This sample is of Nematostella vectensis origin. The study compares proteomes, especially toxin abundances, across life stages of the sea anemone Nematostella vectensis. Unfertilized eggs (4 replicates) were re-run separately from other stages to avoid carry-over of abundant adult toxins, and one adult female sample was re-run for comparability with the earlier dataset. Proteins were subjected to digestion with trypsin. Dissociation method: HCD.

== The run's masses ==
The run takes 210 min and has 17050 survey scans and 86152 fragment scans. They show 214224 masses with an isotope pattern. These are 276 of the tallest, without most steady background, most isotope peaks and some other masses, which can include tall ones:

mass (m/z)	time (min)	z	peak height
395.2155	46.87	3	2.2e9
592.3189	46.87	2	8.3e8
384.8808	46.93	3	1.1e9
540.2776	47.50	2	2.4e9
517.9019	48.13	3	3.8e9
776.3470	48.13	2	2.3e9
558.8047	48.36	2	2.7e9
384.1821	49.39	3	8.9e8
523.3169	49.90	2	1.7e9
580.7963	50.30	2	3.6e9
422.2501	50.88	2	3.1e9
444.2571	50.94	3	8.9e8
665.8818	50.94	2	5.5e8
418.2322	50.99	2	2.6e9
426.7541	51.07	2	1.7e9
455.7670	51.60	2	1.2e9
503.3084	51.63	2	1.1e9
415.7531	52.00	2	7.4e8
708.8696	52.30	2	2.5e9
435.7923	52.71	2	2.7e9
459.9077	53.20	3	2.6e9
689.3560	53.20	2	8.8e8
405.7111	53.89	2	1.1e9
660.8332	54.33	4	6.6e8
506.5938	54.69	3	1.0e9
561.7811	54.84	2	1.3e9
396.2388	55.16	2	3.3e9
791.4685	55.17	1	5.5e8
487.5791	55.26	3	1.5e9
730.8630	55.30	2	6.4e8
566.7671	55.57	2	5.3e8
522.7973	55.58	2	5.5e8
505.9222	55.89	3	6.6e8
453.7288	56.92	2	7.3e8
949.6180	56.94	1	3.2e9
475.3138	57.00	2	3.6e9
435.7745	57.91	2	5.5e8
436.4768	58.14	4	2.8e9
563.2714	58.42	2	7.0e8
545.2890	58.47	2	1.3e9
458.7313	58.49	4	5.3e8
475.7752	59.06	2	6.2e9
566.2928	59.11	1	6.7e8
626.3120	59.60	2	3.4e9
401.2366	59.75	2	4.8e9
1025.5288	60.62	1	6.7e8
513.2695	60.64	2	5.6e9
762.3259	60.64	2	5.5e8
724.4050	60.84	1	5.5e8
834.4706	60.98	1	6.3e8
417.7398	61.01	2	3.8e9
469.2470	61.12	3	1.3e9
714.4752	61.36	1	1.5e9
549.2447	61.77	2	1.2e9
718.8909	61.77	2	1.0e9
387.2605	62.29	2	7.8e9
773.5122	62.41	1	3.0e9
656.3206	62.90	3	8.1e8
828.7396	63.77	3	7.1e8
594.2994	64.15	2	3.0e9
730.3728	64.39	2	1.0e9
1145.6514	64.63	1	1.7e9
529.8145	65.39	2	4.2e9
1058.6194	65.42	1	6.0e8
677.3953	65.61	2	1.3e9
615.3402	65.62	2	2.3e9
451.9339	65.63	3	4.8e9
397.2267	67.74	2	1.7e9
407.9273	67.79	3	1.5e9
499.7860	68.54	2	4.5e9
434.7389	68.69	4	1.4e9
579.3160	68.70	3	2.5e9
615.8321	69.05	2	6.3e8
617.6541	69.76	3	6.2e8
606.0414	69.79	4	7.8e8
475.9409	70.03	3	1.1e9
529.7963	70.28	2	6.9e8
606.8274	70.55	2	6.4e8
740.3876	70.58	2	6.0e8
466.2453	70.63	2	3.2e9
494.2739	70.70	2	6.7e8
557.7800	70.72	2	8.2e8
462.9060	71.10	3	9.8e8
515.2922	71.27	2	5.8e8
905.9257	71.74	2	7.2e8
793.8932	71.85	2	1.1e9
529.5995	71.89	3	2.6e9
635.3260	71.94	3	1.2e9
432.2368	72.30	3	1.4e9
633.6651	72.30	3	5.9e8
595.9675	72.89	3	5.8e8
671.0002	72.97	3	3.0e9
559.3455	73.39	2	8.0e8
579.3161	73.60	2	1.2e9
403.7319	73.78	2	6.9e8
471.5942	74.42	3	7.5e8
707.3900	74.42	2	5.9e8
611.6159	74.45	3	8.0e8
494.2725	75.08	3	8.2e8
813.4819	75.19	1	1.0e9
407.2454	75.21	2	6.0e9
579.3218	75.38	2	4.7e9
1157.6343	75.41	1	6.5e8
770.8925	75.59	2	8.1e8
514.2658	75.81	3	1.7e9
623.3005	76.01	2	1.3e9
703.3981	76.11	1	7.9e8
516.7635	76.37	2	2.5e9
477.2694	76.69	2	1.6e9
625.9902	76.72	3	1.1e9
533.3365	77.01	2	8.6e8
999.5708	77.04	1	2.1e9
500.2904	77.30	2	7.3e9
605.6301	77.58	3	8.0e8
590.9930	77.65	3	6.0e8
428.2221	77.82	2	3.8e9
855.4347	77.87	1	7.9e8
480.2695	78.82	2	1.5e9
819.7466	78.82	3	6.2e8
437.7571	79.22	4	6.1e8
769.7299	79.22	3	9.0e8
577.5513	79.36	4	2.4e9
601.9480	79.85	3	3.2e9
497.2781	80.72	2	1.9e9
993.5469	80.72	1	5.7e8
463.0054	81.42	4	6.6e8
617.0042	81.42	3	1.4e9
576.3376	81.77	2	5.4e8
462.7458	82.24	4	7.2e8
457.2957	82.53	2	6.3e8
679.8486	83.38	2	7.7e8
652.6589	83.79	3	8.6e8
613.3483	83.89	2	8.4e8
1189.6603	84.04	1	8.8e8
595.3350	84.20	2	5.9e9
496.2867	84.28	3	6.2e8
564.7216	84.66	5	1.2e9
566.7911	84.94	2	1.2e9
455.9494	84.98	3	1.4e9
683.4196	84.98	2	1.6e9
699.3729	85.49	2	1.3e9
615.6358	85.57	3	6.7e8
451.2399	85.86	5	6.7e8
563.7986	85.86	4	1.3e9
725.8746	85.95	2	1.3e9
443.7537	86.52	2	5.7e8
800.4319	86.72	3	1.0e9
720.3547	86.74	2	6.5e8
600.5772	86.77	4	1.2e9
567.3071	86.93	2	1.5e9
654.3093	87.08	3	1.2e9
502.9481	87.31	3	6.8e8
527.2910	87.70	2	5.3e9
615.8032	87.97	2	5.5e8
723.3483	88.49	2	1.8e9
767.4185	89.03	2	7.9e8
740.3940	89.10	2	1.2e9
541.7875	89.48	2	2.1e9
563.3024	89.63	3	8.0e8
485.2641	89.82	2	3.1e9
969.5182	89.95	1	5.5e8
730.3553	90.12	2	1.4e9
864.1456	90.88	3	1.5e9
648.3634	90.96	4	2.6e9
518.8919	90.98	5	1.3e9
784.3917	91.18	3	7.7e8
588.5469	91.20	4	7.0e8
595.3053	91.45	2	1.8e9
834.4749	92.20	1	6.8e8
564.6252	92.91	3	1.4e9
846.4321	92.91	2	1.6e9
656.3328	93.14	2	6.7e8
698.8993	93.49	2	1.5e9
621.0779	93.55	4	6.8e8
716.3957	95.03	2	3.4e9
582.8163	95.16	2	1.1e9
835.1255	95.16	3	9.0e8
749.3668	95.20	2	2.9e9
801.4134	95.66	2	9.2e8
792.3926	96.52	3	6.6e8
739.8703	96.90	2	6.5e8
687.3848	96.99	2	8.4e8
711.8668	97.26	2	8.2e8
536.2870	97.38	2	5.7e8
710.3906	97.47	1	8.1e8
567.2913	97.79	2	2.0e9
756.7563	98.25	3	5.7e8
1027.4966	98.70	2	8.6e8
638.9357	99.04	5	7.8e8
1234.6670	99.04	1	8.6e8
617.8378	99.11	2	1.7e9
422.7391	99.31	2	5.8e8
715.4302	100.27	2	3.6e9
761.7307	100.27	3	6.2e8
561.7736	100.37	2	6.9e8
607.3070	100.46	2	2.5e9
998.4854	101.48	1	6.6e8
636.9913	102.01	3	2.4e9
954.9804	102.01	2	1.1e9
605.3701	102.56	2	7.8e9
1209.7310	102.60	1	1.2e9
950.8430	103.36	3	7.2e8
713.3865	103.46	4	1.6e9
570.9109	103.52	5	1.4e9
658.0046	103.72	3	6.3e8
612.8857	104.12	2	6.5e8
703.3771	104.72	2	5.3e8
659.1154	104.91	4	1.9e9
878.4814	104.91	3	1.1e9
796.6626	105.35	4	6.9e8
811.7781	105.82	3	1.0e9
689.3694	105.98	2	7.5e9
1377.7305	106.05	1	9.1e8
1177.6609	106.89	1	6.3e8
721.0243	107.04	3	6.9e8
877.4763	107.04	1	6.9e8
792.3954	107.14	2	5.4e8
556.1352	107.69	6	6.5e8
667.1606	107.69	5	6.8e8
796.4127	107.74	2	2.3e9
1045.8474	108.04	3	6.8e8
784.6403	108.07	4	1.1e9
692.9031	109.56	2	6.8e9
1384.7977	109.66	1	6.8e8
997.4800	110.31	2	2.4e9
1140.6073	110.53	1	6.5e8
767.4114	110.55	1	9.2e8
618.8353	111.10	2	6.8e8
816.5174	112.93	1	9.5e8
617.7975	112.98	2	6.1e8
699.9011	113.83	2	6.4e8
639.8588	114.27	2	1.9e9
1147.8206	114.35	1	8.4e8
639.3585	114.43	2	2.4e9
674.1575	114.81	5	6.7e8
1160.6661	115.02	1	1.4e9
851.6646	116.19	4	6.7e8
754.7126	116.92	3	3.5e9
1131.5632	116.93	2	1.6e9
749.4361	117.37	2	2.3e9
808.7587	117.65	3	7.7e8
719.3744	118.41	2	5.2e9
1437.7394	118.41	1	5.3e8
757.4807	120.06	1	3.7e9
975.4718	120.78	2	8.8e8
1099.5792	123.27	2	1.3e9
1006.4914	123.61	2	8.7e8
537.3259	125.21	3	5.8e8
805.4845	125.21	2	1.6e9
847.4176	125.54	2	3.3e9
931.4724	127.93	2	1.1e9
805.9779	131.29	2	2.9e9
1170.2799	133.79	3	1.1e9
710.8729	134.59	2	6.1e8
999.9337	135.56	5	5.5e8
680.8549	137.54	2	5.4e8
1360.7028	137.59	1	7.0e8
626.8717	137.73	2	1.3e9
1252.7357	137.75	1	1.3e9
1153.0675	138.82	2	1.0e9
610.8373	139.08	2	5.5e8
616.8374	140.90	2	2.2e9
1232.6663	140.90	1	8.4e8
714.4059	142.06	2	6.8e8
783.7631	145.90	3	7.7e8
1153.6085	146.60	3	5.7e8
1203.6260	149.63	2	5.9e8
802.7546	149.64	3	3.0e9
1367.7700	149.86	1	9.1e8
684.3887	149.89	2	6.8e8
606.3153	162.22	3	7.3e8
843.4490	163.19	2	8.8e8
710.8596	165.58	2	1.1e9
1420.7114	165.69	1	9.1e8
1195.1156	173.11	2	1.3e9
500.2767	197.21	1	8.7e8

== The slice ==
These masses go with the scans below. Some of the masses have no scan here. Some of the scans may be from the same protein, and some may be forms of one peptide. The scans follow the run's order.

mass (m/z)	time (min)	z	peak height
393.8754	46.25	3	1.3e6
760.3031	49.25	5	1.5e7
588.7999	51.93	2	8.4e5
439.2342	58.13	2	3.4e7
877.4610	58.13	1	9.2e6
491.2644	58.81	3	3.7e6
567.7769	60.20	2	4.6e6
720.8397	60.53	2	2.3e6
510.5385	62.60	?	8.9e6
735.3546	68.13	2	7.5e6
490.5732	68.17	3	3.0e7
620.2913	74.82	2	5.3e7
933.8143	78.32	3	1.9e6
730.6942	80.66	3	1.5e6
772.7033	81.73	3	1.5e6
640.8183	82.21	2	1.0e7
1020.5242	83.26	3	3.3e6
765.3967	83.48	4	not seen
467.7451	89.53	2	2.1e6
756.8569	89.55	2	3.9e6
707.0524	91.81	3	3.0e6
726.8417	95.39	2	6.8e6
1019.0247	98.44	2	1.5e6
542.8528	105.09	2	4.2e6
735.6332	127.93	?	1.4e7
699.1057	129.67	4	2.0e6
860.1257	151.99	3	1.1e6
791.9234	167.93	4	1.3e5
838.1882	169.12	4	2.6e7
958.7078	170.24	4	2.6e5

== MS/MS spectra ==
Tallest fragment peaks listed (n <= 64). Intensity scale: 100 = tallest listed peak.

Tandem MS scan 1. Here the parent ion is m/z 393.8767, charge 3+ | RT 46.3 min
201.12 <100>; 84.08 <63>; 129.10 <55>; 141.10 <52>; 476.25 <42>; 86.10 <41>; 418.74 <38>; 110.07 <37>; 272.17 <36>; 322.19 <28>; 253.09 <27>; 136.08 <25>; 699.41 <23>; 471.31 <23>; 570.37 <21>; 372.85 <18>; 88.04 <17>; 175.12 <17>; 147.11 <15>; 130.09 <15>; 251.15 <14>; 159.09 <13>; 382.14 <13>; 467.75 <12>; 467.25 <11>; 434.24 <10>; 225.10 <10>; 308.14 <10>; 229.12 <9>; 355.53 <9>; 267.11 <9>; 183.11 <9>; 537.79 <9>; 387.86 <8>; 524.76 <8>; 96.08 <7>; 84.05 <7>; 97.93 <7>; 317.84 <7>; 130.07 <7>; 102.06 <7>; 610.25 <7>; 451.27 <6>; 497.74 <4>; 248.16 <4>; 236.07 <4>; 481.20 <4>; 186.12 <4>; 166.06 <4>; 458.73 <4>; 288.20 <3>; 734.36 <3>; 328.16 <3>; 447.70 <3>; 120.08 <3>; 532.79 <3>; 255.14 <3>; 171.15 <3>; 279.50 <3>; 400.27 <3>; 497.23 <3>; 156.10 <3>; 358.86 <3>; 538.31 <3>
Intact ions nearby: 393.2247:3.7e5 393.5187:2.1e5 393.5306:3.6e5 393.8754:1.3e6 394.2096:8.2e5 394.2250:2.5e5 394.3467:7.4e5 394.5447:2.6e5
Suggested sequence: DLDHEVAKPR, probability 99%
Protein: Eukaryotic translation initiation factor 4 gamma 2 (NEMVEDRAFT_v1g130495, A7ST03)
Interpreted peaks:
84.05 → E-18 immonium
84.08 → K-17 immonium
86.10 → L/I immonium
88.04 → a1
102.06 → E immonium
110.07 → H immonium
175.12 → y1
201.12 → a2
225.10 → int DH-28
229.12 → b2
253.09 → int DH
255.14 → y2-17
267.11 → int HE
272.17 → y2
279.50 → y7(3+)
317.84 → y8(3+)
355.53 → y9(3+)
382.14 → int DHE
400.27 → y3
418.74 → y7(2+)
467.25 → y8-18(2+)
467.75 → y8-18(2+)+i
471.31 → y4
476.25 → y8(2+)
481.20 → b4
532.79 → y9(2+)
570.37 → y5
610.25 → b5
699.41 → y6

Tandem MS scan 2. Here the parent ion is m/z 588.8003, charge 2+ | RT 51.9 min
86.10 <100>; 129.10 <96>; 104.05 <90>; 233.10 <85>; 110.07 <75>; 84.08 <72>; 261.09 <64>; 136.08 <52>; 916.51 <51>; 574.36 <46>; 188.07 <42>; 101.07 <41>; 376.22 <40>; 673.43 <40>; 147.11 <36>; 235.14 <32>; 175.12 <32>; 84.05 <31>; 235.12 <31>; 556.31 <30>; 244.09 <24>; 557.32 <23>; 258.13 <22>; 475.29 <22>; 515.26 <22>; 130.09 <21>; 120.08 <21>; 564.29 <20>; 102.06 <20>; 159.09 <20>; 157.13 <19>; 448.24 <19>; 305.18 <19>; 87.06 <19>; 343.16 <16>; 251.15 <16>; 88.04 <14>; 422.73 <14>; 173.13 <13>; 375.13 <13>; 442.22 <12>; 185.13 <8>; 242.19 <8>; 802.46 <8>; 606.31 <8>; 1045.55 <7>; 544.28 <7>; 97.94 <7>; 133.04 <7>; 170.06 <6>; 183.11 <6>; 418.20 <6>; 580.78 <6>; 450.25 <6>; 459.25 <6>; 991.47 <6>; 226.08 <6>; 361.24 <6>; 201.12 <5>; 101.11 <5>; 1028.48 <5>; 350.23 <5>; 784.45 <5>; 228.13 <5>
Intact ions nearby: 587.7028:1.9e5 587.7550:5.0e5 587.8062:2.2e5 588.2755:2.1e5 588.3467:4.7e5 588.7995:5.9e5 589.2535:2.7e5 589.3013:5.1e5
Suggested sequence: MENEVVVAGTK, probability 99%
Protein: Rac GTPase-activating protein 1-like (NEMVEDRAFT_v1g238395, A7RHX5)
Interpreted peaks:
84.05 → E-18 immonium
84.08 → K-17 immonium
87.06 → N immonium
101.11 → K immonium
102.06 → E immonium
104.05 → M immonium
129.10 → y1-18
130.09 → y1-17
147.11 → y1
228.13 → int VAG
233.10 → a2
261.09 → b2
305.18 → y3
343.16 → int NEV
375.13 → b3
376.22 → y4
450.25 → y9-17(2+)
475.29 → y5
574.36 → y6
673.43 → y7
784.45 → y8-18
802.46 → y8
916.51 → y9
1045.55 → y10

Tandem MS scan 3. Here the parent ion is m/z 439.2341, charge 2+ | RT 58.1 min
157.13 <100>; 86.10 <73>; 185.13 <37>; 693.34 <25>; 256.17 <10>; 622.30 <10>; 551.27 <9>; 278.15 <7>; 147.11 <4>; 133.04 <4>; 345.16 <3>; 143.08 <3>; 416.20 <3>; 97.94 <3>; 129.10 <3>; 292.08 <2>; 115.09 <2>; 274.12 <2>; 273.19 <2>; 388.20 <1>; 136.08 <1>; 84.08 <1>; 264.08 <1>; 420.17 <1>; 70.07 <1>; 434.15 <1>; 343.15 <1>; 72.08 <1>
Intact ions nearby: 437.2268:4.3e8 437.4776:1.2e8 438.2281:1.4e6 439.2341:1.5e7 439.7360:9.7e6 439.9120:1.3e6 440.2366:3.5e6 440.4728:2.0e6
Suggested sequence: ALAAIC(cam)MK, probability 99%
Protein: Uncharacterized protein (NEMVEDRAFT_v1g244734, A7SEN9)
Interpreted peaks:
84.08 → K-17 immonium
86.10 → L/I immonium
115.09 → int AA-28
129.10 → y1-18
133.04 → C(cam) immonium
143.08 → int AA
147.11 → y1
157.13 → a2
185.13 → b2
256.17 → b3
264.08 → int C(cam)M-28
274.12 → int IC(cam)
278.15 → y2
292.08 → int C(cam)M
345.16 → int AIC(cam)
416.20 → int AAIC(cam)
420.17 → y3-18
551.27 → y4
622.30 → y5
693.34 → y6

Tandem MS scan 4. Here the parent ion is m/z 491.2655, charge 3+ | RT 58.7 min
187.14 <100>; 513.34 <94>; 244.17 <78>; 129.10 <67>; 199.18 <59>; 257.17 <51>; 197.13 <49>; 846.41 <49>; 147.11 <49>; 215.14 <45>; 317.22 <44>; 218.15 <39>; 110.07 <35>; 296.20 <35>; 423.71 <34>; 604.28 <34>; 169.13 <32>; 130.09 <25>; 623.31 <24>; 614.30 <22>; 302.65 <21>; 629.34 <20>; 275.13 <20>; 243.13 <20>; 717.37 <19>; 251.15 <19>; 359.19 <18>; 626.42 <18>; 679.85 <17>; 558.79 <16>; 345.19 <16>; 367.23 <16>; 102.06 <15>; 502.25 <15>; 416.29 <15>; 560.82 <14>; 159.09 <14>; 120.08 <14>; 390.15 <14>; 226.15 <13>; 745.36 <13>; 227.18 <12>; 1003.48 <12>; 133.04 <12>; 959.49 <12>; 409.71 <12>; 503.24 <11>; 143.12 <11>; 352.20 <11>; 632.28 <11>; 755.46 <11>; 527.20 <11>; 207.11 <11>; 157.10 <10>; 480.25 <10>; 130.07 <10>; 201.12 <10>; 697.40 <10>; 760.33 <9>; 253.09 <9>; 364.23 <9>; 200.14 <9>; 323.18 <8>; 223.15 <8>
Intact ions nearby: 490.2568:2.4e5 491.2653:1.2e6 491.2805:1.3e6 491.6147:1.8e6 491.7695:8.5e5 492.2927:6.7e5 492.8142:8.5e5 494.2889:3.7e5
Suggested sequence: LLEIC(cam)DKEQVPK, probability 99%
Protein: Replication factor C subunit 2 (NEMVEDRAFT_v1g209082, A7SA25)
Interpreted peaks:
102.06 → E immonium
129.10 → y1-18
130.09 → y1-17
133.04 → C(cam) immonium
147.11 → y1
199.18 → a2
226.15 → y2-18
227.18 → b2
244.17 → y2
502.25 → y8(2+)
558.79 → y9(2+)
614.30 → y10-18(2+)
623.31 → y10(2+)
629.34 → b5
679.85 → y11(2+)
1003.48 → y8

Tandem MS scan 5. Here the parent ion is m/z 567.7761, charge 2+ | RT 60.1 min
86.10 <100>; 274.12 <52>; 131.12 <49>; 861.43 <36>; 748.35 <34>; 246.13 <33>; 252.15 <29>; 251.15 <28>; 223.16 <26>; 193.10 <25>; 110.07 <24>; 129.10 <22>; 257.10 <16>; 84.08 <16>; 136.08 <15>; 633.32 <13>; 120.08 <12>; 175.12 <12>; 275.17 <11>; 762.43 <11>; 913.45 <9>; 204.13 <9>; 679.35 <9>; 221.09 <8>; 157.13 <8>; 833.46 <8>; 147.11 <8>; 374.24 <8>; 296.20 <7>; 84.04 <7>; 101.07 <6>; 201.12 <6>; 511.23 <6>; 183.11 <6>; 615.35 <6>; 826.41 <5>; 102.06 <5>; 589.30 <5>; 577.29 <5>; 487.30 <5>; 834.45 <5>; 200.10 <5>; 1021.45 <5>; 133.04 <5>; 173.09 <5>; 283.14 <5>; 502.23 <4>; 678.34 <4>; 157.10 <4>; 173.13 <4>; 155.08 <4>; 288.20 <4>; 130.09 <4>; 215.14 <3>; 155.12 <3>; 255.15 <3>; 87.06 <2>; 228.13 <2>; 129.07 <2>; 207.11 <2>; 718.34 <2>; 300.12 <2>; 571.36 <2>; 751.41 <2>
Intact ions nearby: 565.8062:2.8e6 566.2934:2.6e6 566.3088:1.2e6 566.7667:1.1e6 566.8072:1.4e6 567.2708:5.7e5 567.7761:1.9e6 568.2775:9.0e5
Suggested sequence: LC(cam)LN(deam)GSDVAGK, probability 99%
Protein: Uncharacterized protein (NEMVEDRAFT_v1g244734, A7SEN9)
Interpreted peaks:
84.08 → K-17 immonium
86.10 → L/I immonium
101.07 → int AG-28
129.07 → int AG
129.10 → y1-18
130.09 → y1-17
133.04 → C(cam) immonium
147.11 → y1
204.13 → y2
228.13 → int VAG
246.13 → a2
274.12 → b2
275.17 → y3
502.23 → b4
511.23 → y10(2+)
633.32 → y7
748.35 → y8
861.43 → y9
1021.45 → y10

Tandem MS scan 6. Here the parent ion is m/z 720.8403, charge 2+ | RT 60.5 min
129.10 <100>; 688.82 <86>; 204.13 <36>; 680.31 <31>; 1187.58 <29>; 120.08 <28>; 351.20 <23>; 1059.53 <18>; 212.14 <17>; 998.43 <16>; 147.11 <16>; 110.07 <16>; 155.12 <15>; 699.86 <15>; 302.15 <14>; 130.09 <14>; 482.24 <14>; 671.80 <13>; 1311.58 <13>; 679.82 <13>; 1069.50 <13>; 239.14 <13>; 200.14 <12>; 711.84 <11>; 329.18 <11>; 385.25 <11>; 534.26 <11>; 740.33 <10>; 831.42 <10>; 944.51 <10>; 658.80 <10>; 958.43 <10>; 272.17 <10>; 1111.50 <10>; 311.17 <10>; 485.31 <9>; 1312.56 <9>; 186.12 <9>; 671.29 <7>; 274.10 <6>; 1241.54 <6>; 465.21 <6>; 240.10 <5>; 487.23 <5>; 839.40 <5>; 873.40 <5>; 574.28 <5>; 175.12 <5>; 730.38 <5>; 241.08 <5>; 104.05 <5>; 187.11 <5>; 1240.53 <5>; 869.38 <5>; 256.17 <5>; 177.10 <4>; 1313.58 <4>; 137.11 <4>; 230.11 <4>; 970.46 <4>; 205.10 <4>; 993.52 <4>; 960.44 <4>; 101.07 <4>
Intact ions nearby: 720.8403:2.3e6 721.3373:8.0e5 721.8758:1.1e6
Suggested sequence: KAELEEEEMFGK selected as M+1, probability 99%
Protein: Eukaryotic translation initiation factor 4 gamma 2 (NEMVEDRAFT_v1g130495, A7ST03)
Interpreted peaks:
104.05 → M immonium
120.08 → F immonium
129.10 → y1-18
130.09 → y1-17
147.11 → y1
186.12 → y2-18
187.11 → y2-17
200.14 → b2
204.13 → y2
311.17 → b3-18
329.18 → b3
351.20 → y3
465.21 → y4-17
482.24 → y4
740.33 → y6
869.38 → y7
958.43 → b8
998.43 → y8
1111.50 → y9
1240.53 → y10
1241.54 → y10+i
1311.58 → y11

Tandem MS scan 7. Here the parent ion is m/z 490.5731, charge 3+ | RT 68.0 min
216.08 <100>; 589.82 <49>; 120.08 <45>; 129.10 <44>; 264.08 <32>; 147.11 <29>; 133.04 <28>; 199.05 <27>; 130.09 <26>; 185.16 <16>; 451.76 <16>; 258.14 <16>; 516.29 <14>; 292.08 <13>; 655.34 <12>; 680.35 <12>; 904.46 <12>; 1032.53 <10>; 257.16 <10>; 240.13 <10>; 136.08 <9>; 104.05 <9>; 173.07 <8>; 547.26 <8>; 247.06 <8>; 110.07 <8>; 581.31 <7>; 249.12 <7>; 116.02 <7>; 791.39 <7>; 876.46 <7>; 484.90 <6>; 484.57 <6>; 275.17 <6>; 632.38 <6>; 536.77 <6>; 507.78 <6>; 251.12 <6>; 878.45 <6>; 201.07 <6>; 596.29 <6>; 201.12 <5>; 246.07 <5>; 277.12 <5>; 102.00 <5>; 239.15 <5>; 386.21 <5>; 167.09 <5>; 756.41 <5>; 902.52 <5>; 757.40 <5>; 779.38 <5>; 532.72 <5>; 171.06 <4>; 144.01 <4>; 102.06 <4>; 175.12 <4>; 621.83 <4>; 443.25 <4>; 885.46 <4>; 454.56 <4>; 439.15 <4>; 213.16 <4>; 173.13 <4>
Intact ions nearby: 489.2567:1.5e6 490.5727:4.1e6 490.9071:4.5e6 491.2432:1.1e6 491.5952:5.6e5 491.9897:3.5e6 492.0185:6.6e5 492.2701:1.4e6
Suggested sequence: C(cam)MFENRPFLQK, probability 99%
Protein: Uncharacterized protein (NEMVEDRAFT_v1g244734, A7SEN9)
Interpreted peaks:
102.06 → E immonium
104.05 → M immonium
120.08 → F immonium
129.10 → y1-18
130.09 → y1-17
133.04 → a1
147.11 → y1
249.12 → int FE-28
257.16 → y2-18
258.14 → y2-17
264.08 → a2
275.17 → y2
277.12 → int FE
292.08 → b2
439.15 → b3
443.25 → y7-17(2+)
451.76 → y7(2+)
484.57 → prec-18(3+)
484.90 → prec-18(3+)+i
507.78 → y8-17(2+)
516.29 → y8(2+)
532.72 → b8-18(2+)
547.26 → int FENR
581.31 → y9-17(2+)
589.82 → y9(2+)
632.38 → y5
655.34 → y10(2+)
902.52 → y7

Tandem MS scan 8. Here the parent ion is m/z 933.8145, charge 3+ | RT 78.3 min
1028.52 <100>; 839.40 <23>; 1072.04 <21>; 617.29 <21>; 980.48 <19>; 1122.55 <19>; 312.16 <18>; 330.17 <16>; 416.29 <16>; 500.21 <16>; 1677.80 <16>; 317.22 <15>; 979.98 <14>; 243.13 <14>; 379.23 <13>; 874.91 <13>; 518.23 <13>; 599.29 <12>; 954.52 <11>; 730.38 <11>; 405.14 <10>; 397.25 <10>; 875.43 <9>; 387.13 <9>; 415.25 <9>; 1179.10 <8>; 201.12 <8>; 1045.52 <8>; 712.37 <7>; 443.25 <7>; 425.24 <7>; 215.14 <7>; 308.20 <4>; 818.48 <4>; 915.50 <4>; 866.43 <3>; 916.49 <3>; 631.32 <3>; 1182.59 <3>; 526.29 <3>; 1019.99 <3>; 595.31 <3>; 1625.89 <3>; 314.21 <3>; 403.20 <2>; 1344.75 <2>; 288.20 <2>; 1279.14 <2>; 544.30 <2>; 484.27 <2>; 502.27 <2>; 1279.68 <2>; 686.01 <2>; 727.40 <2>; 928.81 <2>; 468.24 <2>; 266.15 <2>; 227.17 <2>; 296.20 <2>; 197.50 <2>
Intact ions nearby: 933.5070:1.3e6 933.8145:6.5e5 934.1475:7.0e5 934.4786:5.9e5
Suggested sequence: LESLLTSPPIAPSSSHHSANVQEELR, probability 90%
Protein: Eukaryotic translation initiation factor 4 gamma 2 (NEMVEDRAFT_v1g130495, A7ST03)
Interpreted peaks:
201.12 → int SL
215.14 → a2
227.17 → int LL
243.13 → b2
288.20 → y2
296.20 → int SLL-18
308.20 → int PPI
312.16 → b3-18
314.21 → int SLL
330.17 → b3
379.23 → int PPIA
415.25 → a4
425.24 → b4-18
443.25 → b4
839.40 → y15(2+)
874.91 → y16(2+)
979.98 → y18(2+)
980.48 → y18(2+)+i
1019.99 → y19-17(2+)
1028.52 → y19(2+)
1045.52 → y9
1072.04 → y20(2+)
1122.55 → y21(2+)
1179.10 → y22(2+)
1182.59 → y10
1279.14 → y24(2+)
1677.80 → y15

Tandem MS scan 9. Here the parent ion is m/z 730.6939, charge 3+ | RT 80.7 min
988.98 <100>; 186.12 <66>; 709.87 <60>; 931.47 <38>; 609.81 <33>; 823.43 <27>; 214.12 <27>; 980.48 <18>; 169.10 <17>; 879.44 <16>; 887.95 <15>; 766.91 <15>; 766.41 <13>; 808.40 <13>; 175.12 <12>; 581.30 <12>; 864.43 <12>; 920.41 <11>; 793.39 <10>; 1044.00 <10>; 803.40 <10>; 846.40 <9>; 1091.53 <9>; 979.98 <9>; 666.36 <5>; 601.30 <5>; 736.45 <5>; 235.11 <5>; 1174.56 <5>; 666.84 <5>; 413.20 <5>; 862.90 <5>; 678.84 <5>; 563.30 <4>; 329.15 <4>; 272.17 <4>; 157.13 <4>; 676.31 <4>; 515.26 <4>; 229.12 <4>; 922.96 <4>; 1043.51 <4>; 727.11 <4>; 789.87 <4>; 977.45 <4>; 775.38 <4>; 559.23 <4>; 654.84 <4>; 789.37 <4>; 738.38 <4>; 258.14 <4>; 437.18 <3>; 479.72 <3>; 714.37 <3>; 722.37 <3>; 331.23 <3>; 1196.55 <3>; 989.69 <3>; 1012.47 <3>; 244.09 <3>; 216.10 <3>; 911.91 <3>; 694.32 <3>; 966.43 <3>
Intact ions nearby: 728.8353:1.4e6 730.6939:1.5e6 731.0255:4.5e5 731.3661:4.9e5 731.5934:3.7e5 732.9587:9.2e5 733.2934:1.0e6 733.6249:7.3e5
Suggested sequence: NVDSENISLGPGGR(me)GYGAWAR, probability 75%
Protein: Eukaryotic translation initiation factor 4 gamma 2 (NEMVEDRAFT_v1g130495, A7ST03), if the peptide is right
Interpreted peaks:
175.12 → y1
186.12 → a2
214.12 → b2
216.10 → int EN-28
244.09 → int EN
258.14 → int SLG
329.15 → b3
581.30 → y11(2+)
601.30 → y12-17(2+)
609.81 → y12(2+)
666.36 → y13(2+)
709.87 → y14(2+)
766.41 → y15(2+)
766.91 → y15(2+)+i
823.43 → y16(2+)
879.44 → y17-17(2+)
887.95 → y17(2+)
922.96 → y18-17(2+)
931.47 → y18(2+)
979.98 → y19-18(2+)
980.48 → y19-17(2+)
988.98 → y19(2+)

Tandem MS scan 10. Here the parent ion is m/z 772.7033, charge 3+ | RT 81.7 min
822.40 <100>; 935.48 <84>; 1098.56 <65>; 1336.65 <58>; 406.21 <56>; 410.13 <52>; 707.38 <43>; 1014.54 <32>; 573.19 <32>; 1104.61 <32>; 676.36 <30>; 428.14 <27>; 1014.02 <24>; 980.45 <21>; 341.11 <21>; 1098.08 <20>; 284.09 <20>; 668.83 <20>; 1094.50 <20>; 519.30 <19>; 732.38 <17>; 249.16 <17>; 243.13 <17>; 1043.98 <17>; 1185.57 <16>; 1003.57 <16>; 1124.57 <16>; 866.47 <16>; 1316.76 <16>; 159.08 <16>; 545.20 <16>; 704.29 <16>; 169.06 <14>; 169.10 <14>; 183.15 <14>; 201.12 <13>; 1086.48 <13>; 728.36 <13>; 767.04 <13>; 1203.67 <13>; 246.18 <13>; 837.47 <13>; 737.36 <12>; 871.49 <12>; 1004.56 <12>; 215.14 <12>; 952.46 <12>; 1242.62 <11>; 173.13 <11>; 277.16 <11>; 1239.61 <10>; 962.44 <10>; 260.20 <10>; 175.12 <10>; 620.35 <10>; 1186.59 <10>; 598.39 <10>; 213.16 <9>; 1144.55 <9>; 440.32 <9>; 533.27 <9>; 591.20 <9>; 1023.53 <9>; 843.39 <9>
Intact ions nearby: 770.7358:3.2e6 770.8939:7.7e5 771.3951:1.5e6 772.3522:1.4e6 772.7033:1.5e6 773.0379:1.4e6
Suggested sequence: KTYESAYHPDTGETMFILGR, probability 99%
Protein: Sidoreflexin (NEMVEDRAFT_v1g238491, A7RIC2)
Interpreted peaks:
175.12 → y1
668.83 → y12(2+)
728.36 → y13-18(2+)
737.36 → y13(2+)
767.04 → prec-17(3+)
837.47 → y7
843.39 → b7
952.46 → a8
962.44 → y17(2+)
980.45 → b8
1023.53 → y9
1043.98 → y18(2+)
1094.50 → y19(2+)
1124.57 → y10
1239.61 → y11
1336.65 → y12

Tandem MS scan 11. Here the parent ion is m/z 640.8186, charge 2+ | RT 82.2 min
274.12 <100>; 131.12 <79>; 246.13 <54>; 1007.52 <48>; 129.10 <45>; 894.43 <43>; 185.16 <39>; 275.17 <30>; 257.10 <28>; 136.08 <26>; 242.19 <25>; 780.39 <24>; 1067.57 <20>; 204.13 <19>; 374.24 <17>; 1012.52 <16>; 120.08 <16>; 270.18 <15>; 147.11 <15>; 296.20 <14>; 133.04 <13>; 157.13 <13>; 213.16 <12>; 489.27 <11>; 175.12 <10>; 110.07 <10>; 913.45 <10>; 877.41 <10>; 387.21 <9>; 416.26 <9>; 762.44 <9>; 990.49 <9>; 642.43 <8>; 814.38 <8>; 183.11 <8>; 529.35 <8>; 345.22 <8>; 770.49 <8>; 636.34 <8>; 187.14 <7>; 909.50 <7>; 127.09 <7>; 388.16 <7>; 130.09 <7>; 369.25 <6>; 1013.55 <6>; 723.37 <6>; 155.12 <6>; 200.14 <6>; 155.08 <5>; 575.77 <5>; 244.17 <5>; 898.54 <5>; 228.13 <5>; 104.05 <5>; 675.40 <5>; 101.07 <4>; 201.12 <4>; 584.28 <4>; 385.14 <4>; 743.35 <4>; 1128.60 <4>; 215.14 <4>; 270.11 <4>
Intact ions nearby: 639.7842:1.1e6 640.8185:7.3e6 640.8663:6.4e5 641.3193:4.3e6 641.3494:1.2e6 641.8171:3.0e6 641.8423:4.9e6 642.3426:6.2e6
Suggested sequence: LC(cam)LNGSFDVAGK, probability 99%
Protein: Uncharacterized protein (NEMVEDRAFT_v1g244734, A7SEN9)
Interpreted peaks:
120.08 → F immonium
129.10 → y1-18
130.09 → y1-17
133.04 → C(cam) immonium
147.11 → y1
200.14 → int LN-28
204.13 → y2
228.13 → int LN
246.13 → a2
274.12 → b2
275.17 → y3
374.24 → y4
387.21 → b3
388.16 → int C(cam)LN
489.27 → y5
584.28 → y11(2+)
636.34 → y6
723.37 → y7
780.39 → y8
877.41 → y9-17
894.43 → y9
990.49 → y10-17
1007.52 → y10
Looks chimeric with: VIGTFSGIASTVK [z=2] - b2 213.16, b3 270.18, y7 675.40, y9 909.50, y11 1067.57

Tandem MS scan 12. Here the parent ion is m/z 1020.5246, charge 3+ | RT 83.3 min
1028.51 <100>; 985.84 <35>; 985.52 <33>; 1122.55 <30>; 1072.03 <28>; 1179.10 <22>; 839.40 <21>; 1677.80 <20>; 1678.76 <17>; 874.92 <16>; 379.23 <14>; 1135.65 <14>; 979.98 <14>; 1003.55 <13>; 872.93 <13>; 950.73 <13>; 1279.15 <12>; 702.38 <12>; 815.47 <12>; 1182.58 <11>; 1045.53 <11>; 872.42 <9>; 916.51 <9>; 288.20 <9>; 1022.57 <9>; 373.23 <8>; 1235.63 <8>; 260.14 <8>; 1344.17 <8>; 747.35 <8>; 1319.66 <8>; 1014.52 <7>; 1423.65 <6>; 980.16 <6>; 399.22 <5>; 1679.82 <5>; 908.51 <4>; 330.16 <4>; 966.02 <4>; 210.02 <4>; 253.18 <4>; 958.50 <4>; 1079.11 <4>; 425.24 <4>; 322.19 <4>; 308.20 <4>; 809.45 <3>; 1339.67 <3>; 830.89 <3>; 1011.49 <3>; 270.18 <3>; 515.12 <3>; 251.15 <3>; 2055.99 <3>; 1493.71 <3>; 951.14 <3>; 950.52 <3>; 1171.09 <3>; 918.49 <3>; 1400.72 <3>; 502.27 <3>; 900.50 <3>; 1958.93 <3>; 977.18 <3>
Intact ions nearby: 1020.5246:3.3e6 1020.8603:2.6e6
Suggested sequence: MKLESLLTSPPIAPSSSHHSANVQEELR selected as M+1, probability 99%
Protein: Eukaryotic translation initiation factor 4 gamma 2 (NEMVEDRAFT_v1g130495, A7ST03)
Interpreted peaks:
260.14 → b2
288.20 → y2
308.20 → int PPI
330.16 → int LES
373.23 → b3
379.23 → int PPIA
399.22 → int LTSP
502.27 → b4
702.38 → b6
747.35 → y13(2+)
815.47 → b7
830.89 → y15-17(2+)
839.40 → y15(2+)
874.92 → y16(2+)
916.51 → b8
958.50 → y8
979.98 → y18(2+)
985.52 → b9-18
1003.55 → b9
1014.52 → prec-17(3+)
1028.51 → y19(2+)
1045.53 → y9
1072.03 → y20(2+)
1122.55 → y21(2+)
1179.10 → y22(2+)
1182.58 → y10
1235.63 → y23(2+)
1279.15 → y24(2+)
1319.66 → y11
1493.71 → y13
1677.80 → y15
1958.93 → y18
2055.99 → y19

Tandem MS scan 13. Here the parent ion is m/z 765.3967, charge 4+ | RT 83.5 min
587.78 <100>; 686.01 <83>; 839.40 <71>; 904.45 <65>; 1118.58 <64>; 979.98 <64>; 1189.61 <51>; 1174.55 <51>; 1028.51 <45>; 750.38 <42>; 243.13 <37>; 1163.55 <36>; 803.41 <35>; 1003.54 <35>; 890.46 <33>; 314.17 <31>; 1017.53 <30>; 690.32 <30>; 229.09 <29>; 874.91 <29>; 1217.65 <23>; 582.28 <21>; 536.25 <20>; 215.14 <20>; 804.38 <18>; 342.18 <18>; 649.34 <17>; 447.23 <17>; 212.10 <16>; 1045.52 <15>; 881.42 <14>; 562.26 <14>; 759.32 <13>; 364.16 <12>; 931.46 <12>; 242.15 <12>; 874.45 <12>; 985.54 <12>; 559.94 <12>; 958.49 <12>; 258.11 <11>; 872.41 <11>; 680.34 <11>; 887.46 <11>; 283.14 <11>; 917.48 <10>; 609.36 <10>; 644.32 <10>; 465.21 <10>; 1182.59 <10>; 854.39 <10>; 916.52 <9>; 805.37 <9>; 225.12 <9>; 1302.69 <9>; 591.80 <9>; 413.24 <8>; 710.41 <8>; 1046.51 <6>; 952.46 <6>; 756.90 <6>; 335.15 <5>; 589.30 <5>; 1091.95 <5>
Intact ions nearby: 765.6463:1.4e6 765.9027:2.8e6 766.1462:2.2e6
Compared with scan 8, this peptide measures about 259.14 Da heavier. Shared peaks include that scan's y9, y10, y15(2+), y16(2+), y18(2+) and y19(2+). Moved by the same mass: that scan's b3 to 589.30 (b5 here).
Suggested sequence: MKLESLLTSPPIAPSSSHHSANVQEELR, probability 90%
Protein: Eukaryotic translation initiation factor 4 gamma 2 (NEMVEDRAFT_v1g130495, A7ST03)
Interpreted peaks:
342.18 → int NVQ
559.94 → y15(3+)
589.30 → b5
591.80 → y10(2+)
686.01 → y19(3+)
839.40 → y15(2+)
874.91 → y16(2+)
887.46 → y7
916.52 → b8
931.46 → y17(2+)
958.49 → y8
979.98 → y18(2+)
985.54 → b9-18
1003.54 → b9
1028.51 → y19(2+)
1045.52 → y9
1182.59 → y10

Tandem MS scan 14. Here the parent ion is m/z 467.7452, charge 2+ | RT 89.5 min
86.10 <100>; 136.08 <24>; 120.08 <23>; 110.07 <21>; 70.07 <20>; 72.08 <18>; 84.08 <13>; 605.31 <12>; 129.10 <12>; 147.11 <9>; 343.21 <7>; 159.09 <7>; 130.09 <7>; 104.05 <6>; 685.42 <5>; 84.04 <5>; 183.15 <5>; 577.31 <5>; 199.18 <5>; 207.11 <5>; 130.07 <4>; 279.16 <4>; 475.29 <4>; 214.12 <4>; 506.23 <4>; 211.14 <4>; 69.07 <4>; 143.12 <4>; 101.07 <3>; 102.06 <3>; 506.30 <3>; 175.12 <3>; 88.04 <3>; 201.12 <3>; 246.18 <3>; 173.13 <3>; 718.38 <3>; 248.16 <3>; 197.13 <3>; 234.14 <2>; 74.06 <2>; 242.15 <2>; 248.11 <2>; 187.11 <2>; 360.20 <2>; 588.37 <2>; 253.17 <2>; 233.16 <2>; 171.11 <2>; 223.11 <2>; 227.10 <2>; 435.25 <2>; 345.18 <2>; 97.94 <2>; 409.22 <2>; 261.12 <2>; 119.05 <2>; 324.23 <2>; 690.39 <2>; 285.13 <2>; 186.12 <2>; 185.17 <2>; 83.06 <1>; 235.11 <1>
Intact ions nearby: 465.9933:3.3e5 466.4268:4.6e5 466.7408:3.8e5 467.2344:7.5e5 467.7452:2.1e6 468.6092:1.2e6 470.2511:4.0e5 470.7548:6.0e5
Suggested sequence: SGDSLLTNK, probability 65%
Protein: Sidoreflexin (NEMVEDRAFT_v1g238491, A7RIC2), if the peptide is right
Interpreted peaks:
74.06 → T immonium
84.08 → K-17 immonium
86.10 → L/I immonium
88.04 → D immonium
129.10 → y1-18
130.09 → y1-17
147.11 → y1
345.18 → y3-17
475.29 → y4
588.37 → y5

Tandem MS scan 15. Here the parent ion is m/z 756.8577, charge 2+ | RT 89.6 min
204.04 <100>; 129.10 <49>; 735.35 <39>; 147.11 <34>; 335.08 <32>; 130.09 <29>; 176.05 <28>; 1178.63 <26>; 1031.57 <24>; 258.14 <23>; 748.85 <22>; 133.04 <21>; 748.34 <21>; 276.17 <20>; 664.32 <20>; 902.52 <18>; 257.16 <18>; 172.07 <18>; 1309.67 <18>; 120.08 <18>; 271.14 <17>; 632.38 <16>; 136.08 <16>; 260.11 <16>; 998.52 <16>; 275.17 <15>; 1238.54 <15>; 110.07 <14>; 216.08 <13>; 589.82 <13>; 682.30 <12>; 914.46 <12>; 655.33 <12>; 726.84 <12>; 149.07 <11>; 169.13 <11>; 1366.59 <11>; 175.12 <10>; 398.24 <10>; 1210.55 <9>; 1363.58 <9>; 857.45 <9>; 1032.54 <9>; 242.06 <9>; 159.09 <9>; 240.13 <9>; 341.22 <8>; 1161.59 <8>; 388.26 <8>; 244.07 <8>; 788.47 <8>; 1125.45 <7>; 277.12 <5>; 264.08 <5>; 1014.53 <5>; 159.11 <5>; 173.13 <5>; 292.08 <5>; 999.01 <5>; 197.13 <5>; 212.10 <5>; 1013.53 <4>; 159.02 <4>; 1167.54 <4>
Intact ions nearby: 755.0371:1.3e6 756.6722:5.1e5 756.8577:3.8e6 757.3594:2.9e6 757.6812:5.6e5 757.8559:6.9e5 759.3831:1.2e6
Compared with scan 7, this peptide measures about 43.00 Da heavier. The peaks in common include scan 7's y1, y2, y5, y7, y9(2+) and y10(2+). Moved by the same mass: that scan's b2 to 335.08.
Suggested sequence: (carb)-C(cam)MFENRPFLQK, probability 90%
Protein: Uncharacterized protein (NEMVEDRAFT_v1g244734, A7SEN9)
Interpreted peaks:
120.08 → F immonium
129.10 → y1-18
130.09 → y1-17
133.04 → C(cam) immonium
147.11 → y1
176.05 → a1
204.04 → b1
257.16 → y2-18
258.14 → y2-17
275.17 → y2
277.12 → int FE
335.08 → b2
388.26 → y3
589.82 → y9(2+)
632.38 → y5
655.33 → y10(2+)
748.34 → prec-17(2+)
748.85 → prec-17(2+)+i
788.47 → y6
902.52 → y7
1014.53 → y8-17
1031.57 → y8
1125.45 → b8
1161.59 → y9-17
1178.63 → y9
1210.55 → a9
1238.54 → b9
1309.67 → y10
1366.59 → b10

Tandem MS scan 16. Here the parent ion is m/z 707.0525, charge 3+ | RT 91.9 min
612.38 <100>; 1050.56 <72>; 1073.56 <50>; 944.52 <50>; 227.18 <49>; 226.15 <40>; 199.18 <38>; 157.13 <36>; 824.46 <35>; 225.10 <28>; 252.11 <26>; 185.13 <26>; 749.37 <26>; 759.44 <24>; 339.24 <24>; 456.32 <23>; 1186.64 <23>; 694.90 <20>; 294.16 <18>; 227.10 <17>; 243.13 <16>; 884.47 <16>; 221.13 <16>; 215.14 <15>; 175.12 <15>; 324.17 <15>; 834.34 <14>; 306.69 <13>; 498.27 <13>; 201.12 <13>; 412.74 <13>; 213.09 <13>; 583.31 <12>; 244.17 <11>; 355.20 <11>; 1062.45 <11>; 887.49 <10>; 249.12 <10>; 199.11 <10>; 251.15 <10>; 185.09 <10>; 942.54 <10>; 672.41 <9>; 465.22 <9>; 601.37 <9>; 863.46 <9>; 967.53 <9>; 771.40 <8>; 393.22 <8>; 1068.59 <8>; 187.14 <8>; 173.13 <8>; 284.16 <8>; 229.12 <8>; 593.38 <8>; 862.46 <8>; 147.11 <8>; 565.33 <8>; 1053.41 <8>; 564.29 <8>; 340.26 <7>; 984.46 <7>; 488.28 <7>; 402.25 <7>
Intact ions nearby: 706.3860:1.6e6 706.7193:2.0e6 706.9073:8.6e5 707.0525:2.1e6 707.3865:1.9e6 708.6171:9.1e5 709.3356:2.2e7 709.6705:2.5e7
Suggested sequence: ALTSLEDPKIPEPDPLVQR selected as M+1, probability 90%
Protein: Methylmalonic aciduria type A protein, mitochondrial (NEMVEDRAFT_v1g196427, A7RFI9)
Interpreted peaks:
157.13 → a2
175.12 → y1
185.13 → b2
306.69 → y5(2+)
339.24 → int PKI
355.20 → b4-18
402.25 → y3
412.74 → y7(2+)
612.38 → y5
694.90 → y12(2+)
824.46 → y7
1050.56 → y9
1068.59 → b10

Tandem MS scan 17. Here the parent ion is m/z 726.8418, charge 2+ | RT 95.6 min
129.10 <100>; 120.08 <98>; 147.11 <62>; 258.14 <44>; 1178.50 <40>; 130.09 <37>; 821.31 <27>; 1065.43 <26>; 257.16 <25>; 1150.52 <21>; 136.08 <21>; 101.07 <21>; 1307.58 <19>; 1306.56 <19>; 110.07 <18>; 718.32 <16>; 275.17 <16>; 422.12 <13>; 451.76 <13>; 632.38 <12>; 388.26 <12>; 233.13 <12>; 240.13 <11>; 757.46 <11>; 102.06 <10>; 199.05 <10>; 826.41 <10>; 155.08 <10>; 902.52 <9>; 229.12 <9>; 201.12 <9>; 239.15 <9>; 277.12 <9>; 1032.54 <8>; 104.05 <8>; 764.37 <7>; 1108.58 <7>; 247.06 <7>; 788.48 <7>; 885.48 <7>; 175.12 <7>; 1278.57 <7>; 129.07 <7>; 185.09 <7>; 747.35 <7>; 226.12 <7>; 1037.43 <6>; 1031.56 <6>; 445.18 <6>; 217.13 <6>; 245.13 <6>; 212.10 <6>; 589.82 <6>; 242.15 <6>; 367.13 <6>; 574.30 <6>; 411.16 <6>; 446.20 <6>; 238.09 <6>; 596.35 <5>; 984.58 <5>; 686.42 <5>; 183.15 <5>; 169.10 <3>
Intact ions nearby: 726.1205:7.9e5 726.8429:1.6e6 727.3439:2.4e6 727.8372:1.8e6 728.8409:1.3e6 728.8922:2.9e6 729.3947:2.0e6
Against scan 7, this peptide measures about 17.03 Da lighter. Recurring here: that scan's y1, y2, y5, y7, y7(2+) and y9(2+). Shifted by that mass: scan 7's b3 to 422.12.
Suggested sequence: C(pyrocam)MFENRPFLQK, probability 75%
Protein: Uncharacterized protein (NEMVEDRAFT_v1g244734, A7SEN9), if the peptide is right
Interpreted peaks:
101.07 → Q immonium
102.06 → E immonium
104.05 → M immonium
120.08 → F immonium
129.10 → y1-18
130.09 → y1-17
147.11 → y1
217.13 → int PF-28
242.15 → int LQ
245.13 → int PF
247.06 → a2
257.16 → y2-18
258.14 → y2-17
275.17 → y2
277.12 → int FE
388.26 → y3
411.16 → b6(2+)
422.12 → b3
451.76 → y7(2+)
589.82 → y9(2+)
632.38 → y5
718.32 → prec-17(2+)
788.48 → y6
821.31 → b6
902.52 → y7
1031.56 → y8
1037.43 → a8
1065.43 → b8
1150.52 → a9
1178.50 → b9
1306.56 → b10
1307.58 → b10+i

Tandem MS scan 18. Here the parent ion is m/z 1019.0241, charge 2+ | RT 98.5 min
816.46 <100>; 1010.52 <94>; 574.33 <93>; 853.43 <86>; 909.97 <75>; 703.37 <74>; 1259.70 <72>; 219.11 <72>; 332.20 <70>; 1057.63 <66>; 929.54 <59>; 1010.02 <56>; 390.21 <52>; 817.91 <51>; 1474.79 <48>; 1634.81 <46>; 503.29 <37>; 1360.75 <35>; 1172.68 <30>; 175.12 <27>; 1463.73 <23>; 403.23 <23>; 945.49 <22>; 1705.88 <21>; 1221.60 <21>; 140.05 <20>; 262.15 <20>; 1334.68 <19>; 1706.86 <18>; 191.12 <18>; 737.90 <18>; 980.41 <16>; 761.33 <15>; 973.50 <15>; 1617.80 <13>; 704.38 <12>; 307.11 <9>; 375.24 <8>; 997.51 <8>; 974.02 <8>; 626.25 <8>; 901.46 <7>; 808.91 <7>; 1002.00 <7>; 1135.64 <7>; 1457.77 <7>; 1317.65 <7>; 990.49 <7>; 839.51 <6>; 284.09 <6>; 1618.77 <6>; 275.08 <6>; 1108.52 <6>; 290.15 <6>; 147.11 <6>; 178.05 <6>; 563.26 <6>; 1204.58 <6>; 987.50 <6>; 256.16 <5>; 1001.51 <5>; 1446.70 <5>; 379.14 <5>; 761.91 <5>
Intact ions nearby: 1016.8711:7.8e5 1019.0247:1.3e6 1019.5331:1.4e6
Suggested sequence: FALAC(cam)NTSDKIIEAIQSR, probability 99%
Protein: Replication factor C subunit 2 (NEMVEDRAFT_v1g209082, A7SA25)
Interpreted peaks:
175.12 → y1
191.12 → a2
219.11 → b2
256.16 → int ALA
262.15 → y2
275.08 → int C(cam)N
332.20 → b3
375.24 → a4
390.21 → y3
403.23 → b4
503.29 → y4
563.26 → b5
574.33 → y5
703.37 → y6
737.90 → y13(2+)
761.33 → b7-17
808.91 → y14-18(2+)
816.46 → y7
817.91 → y14(2+)
853.43 → y15(2+)
901.46 → y16-17(2+)
909.97 → y16(2+)
929.54 → y8
945.49 → y17(2+)
980.41 → b9
1010.02 → prec-18(2+)
1010.52 → prec-17(2+)
1057.63 → y9
1108.52 → b10
1221.60 → b11
1259.70 → y11
1317.65 → b12-17
1334.68 → b12
1360.75 → y12
1446.70 → b13-17
1463.73 → b13
1474.79 → y13
1617.80 → y14-17
1634.81 → y14

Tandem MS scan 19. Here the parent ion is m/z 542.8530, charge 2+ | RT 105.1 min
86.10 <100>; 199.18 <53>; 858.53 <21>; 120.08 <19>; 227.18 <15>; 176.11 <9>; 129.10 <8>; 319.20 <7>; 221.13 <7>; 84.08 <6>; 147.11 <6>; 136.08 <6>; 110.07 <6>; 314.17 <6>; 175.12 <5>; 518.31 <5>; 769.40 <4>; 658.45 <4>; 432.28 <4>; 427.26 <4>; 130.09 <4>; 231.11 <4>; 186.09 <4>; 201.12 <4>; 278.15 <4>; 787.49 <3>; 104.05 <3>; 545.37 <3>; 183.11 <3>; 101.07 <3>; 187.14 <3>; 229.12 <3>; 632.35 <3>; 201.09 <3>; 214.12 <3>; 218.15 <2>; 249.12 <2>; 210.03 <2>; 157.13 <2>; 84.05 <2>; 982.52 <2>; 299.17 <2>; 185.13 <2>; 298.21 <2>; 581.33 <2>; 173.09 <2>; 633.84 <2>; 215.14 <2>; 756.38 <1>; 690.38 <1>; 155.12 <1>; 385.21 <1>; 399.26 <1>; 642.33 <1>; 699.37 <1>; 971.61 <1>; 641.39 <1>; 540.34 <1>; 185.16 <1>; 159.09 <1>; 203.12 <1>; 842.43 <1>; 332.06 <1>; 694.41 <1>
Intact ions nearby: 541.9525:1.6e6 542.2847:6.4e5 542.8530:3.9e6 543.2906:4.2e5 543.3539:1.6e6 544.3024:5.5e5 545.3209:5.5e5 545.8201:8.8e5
Suggested sequence: LIAELLLTAK, probability 99%
Protein: Eukaryotic translation initiation factor 4 gamma 2 (NEMVEDRAFT_v1g130495, A7ST03)
Interpreted peaks:
84.05 → E-18 immonium
84.08 → K-17 immonium
86.10 → L/I immonium
129.10 → y1-18
130.09 → y1-17
147.11 → y1
157.13 → int IA-28
173.09 → int TA
185.13 → int IA
187.14 → int LT-28
199.18 → a2
201.09 → int AE
201.12 → y2-17
215.14 → int LT
218.15 → y2
227.18 → b2
298.21 → b3
314.17 → int IAE
319.20 → y3
399.26 → a4
427.26 → b4
432.28 → y4
540.34 → b5
545.37 → y5
658.45 → y6
787.49 → y7
858.53 → y8
971.61 → y9

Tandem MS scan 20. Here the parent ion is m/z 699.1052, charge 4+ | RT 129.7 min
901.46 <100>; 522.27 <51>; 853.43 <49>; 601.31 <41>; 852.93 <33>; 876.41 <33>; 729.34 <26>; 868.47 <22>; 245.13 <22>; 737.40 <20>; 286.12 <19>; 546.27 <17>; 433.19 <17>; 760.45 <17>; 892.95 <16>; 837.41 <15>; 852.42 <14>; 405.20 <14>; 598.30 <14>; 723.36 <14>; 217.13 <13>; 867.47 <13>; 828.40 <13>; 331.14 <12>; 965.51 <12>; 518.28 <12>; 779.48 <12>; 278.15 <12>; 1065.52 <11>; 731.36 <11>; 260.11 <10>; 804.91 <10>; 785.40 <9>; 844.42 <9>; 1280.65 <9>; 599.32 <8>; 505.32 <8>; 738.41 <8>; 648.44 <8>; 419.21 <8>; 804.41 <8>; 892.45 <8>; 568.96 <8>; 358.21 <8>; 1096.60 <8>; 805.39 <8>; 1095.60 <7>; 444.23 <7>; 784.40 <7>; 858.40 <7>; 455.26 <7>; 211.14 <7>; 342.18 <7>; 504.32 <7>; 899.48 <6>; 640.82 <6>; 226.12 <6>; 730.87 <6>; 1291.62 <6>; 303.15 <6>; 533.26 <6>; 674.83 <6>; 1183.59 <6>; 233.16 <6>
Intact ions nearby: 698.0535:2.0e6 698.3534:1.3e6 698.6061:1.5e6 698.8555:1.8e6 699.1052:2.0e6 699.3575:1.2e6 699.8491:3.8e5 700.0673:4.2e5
Suggested sequence: IGMAAPGMFLPPFIMNHLDSKPFMK selected as M+3, probability 99%
Protein: Sidoreflexin (NEMVEDRAFT_v1g238491, A7RIC2)
Interpreted peaks:
211.14 → int LP
217.13 → int PF-28
226.12 → int APG
245.13 → int PF
260.11 → int GMA
278.15 → y2
286.12 → int PGM
331.14 → int GMAA
342.18 → int PPF
358.21 → int FLP
433.19 → int PGMF
444.23 → b5
455.26 → int FLPP
522.27 → y4
546.27 → int PGMFL
568.96 → y14(3+)
598.30 → b7
601.31 → y15(3+)
729.34 → b8
730.87 → y12(2+)
737.40 → y6
804.41 → y13(2+)
804.91 → y13(2+)+i
844.42 → y14-17(2+)
852.42 → y7
852.93 → y14(2+)
853.43 → y14(2+)+i
858.40 → b9-18
876.41 → b9
892.45 → y15-18(2+)
892.95 → y15-17(2+)
901.46 → y15(2+)
965.51 → y8
1183.59 → b12

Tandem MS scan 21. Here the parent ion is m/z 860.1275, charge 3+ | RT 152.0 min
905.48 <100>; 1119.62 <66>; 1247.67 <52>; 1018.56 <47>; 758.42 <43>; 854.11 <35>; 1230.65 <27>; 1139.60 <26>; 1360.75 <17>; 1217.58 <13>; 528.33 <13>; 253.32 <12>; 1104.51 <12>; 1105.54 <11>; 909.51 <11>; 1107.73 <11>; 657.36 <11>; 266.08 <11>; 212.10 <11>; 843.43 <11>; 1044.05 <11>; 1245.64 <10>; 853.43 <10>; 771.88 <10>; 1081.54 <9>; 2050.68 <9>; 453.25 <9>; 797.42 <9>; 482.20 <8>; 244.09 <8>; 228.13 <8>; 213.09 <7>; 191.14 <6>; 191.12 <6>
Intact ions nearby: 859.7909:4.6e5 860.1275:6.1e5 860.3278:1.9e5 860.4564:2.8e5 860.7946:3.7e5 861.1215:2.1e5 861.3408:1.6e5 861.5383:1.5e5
Suggested sequence: unidentified

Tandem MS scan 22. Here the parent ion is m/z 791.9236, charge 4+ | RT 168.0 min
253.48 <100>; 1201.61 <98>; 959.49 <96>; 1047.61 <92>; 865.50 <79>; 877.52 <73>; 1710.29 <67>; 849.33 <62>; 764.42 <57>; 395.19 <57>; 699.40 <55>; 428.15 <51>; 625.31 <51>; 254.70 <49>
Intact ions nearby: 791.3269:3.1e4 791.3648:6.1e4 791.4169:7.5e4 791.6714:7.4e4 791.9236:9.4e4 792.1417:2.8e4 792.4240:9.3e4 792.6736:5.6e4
Suggested sequence: KLTEQVMELEIDTSEKLEGIIDIIFEK selected as M+1, probability 60%
Protein: Eukaryotic translation initiation factor 4 gamma 2 (NEMVEDRAFT_v1g130495, A7ST03), if the peptide is right
Interpreted peaks:
699.40 → b6
764.42 → y6
959.49 → b8
1047.61 → y9
1201.61 → b10

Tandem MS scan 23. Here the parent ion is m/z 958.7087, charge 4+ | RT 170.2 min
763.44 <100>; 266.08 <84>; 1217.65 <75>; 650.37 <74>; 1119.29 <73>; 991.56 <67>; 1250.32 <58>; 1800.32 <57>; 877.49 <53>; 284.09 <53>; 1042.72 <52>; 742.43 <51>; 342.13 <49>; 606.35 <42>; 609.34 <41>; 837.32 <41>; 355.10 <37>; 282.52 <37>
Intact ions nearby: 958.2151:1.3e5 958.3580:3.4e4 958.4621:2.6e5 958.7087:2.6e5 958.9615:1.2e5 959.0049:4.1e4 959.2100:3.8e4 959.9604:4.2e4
Suggested sequence: SC(cam)SVGDIDEAYKVLSHLWNMGYSPEDIITNIFR selected as M+2, probability 35%; or SC(cam)SVGDIDEAYKVLSHLWN(deam)MGYSPEDIITNIFR selected as M+1, probability 25%
A deamidated peptide is hard to tell from a heavier isotope of the unmodified one.
Protein: Replication factor C subunit 2 (NEMVEDRAFT_v1g209082, A7SA25), if the peptide is right
Interpreted peaks under the best match:
342.13 → int PED
609.34 → y10(2+)
650.37 → y5
763.44 → y6
991.56 → y8
1217.65 → y10

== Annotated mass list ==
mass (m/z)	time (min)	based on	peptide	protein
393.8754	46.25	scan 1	DLDHEVAKPR	Eukaryotic translation initiation factor 4 gamma 2 (A7ST03)
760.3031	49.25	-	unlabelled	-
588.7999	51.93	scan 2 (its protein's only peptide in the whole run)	MENEVVVAGTK	Rac GTPase-activating protein 1-like (A7RHX5) (rests on one peptide)
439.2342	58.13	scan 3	ALAAIC(cam)MK	Uncharacterized protein (A7SEN9)
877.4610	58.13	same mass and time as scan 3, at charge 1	ALAAIC(cam)MK	Uncharacterized protein (A7SEN9)
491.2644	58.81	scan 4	LLEIC(cam)DKEQVPK	Replication factor C subunit 2 (A7SA25)
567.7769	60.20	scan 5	LC(cam)LN(deam)GSDVAGK	Uncharacterized protein (A7SEN9)
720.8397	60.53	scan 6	KAELEEEEMFGK selected as M+1	Eukaryotic translation initiation factor 4 gamma 2 (A7ST03)
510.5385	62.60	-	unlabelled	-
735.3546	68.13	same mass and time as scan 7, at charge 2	C(cam)MFENRPFLQK	Uncharacterized protein (A7SEN9)
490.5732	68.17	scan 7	C(cam)MFENRPFLQK	Uncharacterized protein (A7SEN9)
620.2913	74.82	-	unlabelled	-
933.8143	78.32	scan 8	LESLLTSPPIAPSSSHHSANVQEELR	Eukaryotic translation initiation factor 4 gamma 2 (A7ST03)
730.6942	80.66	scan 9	NVDSENISLGPGGR(me)GYGAWAR (uncertain)	Eukaryotic translation initiation factor 4 gamma 2 (A7ST03), if the peptide is right
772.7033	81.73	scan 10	KTYESAYHPDTGETMFILGR	Sidoreflexin (A7RIC2)
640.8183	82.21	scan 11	LC(cam)LNGSFDVAGK	Uncharacterized protein (A7SEN9)
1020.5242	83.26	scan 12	MKLESLLTSPPIAPSSSHHSANVQEELR selected as M+1	Eukaryotic translation initiation factor 4 gamma 2 (A7ST03)
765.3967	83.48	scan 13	MKLESLLTSPPIAPSSSHHSANVQEELR	Eukaryotic translation initiation factor 4 gamma 2 (A7ST03)
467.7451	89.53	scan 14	SGDSLLTNK (uncertain)	Sidoreflexin (A7RIC2), if the peptide is right
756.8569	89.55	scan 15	(carb)-C(cam)MFENRPFLQK	Uncharacterized protein (A7SEN9)
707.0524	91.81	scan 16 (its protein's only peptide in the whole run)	ALTSLEDPKIPEPDPLVQR selected as M+1	Methylmalonic aciduria type A protein, mitochondrial (A7RFI9) (rests on one peptide)
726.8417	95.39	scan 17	C(pyrocam)MFENRPFLQK (uncertain)	Uncharacterized protein (A7SEN9), if the peptide is right
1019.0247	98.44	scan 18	FALAC(cam)NTSDKIIEAIQSR	Replication factor C subunit 2 (A7SA25)
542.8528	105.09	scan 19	LIAELLLTAK	Eukaryotic translation initiation factor 4 gamma 2 (A7ST03)
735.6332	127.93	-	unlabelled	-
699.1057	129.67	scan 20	IGMAAPGMFLPPFIMNHLDSKPFMK selected as M+3	Sidoreflexin (A7RIC2)
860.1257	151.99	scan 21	unlabelled	-
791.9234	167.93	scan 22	KLTEQVMELEIDTSEKLEGIIDIIFEK selected as M+1 (uncertain)	Eukaryotic translation initiation factor 4 gamma 2 (A7ST03), if the peptide is right
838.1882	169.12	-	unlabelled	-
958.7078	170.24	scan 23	SC(cam)SVGDIDEAYKVLSHLWNMGYSPEDIITNIFR selected as M+2 (only a guess)	Replication factor C subunit 2 (A7SA25), if the peptide is right

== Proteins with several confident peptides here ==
- Scans 1, 6, 8, 12, 13 and 19: 5 peptides of Eukaryotic translation initiation factor 4 gamma 2 (NEMVEDRAFT_v1g130495, A7ST03). These scans cover residues 121-132, 185-194, 595-604 and 640-667 of its 821 residues. Scans 9 and 22 may belong here too.
- Scans 3, 5, 7, 11 and 15: 4 peptides of Uncharacterized protein (NEMVEDRAFT_v1g244734, A7SEN9). These scans cover residues 113-123, 126-133, 188-199 and 288-298 of its 348 residues. Scan 17 may belong here too.
- Scans 4 and 18: 2 peptides of Replication factor C subunit 2 (NEMVEDRAFT_v1g209082, A7SA25). These scans cover residues 184-201 and 219-230 of its 401 residues. Scan 23 may belong here too.
- Scans 10 and 20: 2 peptides of Sidoreflexin (NEMVEDRAFT_v1g238491, A7RIC2). These scans cover residues 75-94 and 236-260 of its 325 residues. Scan 14 may belong here too.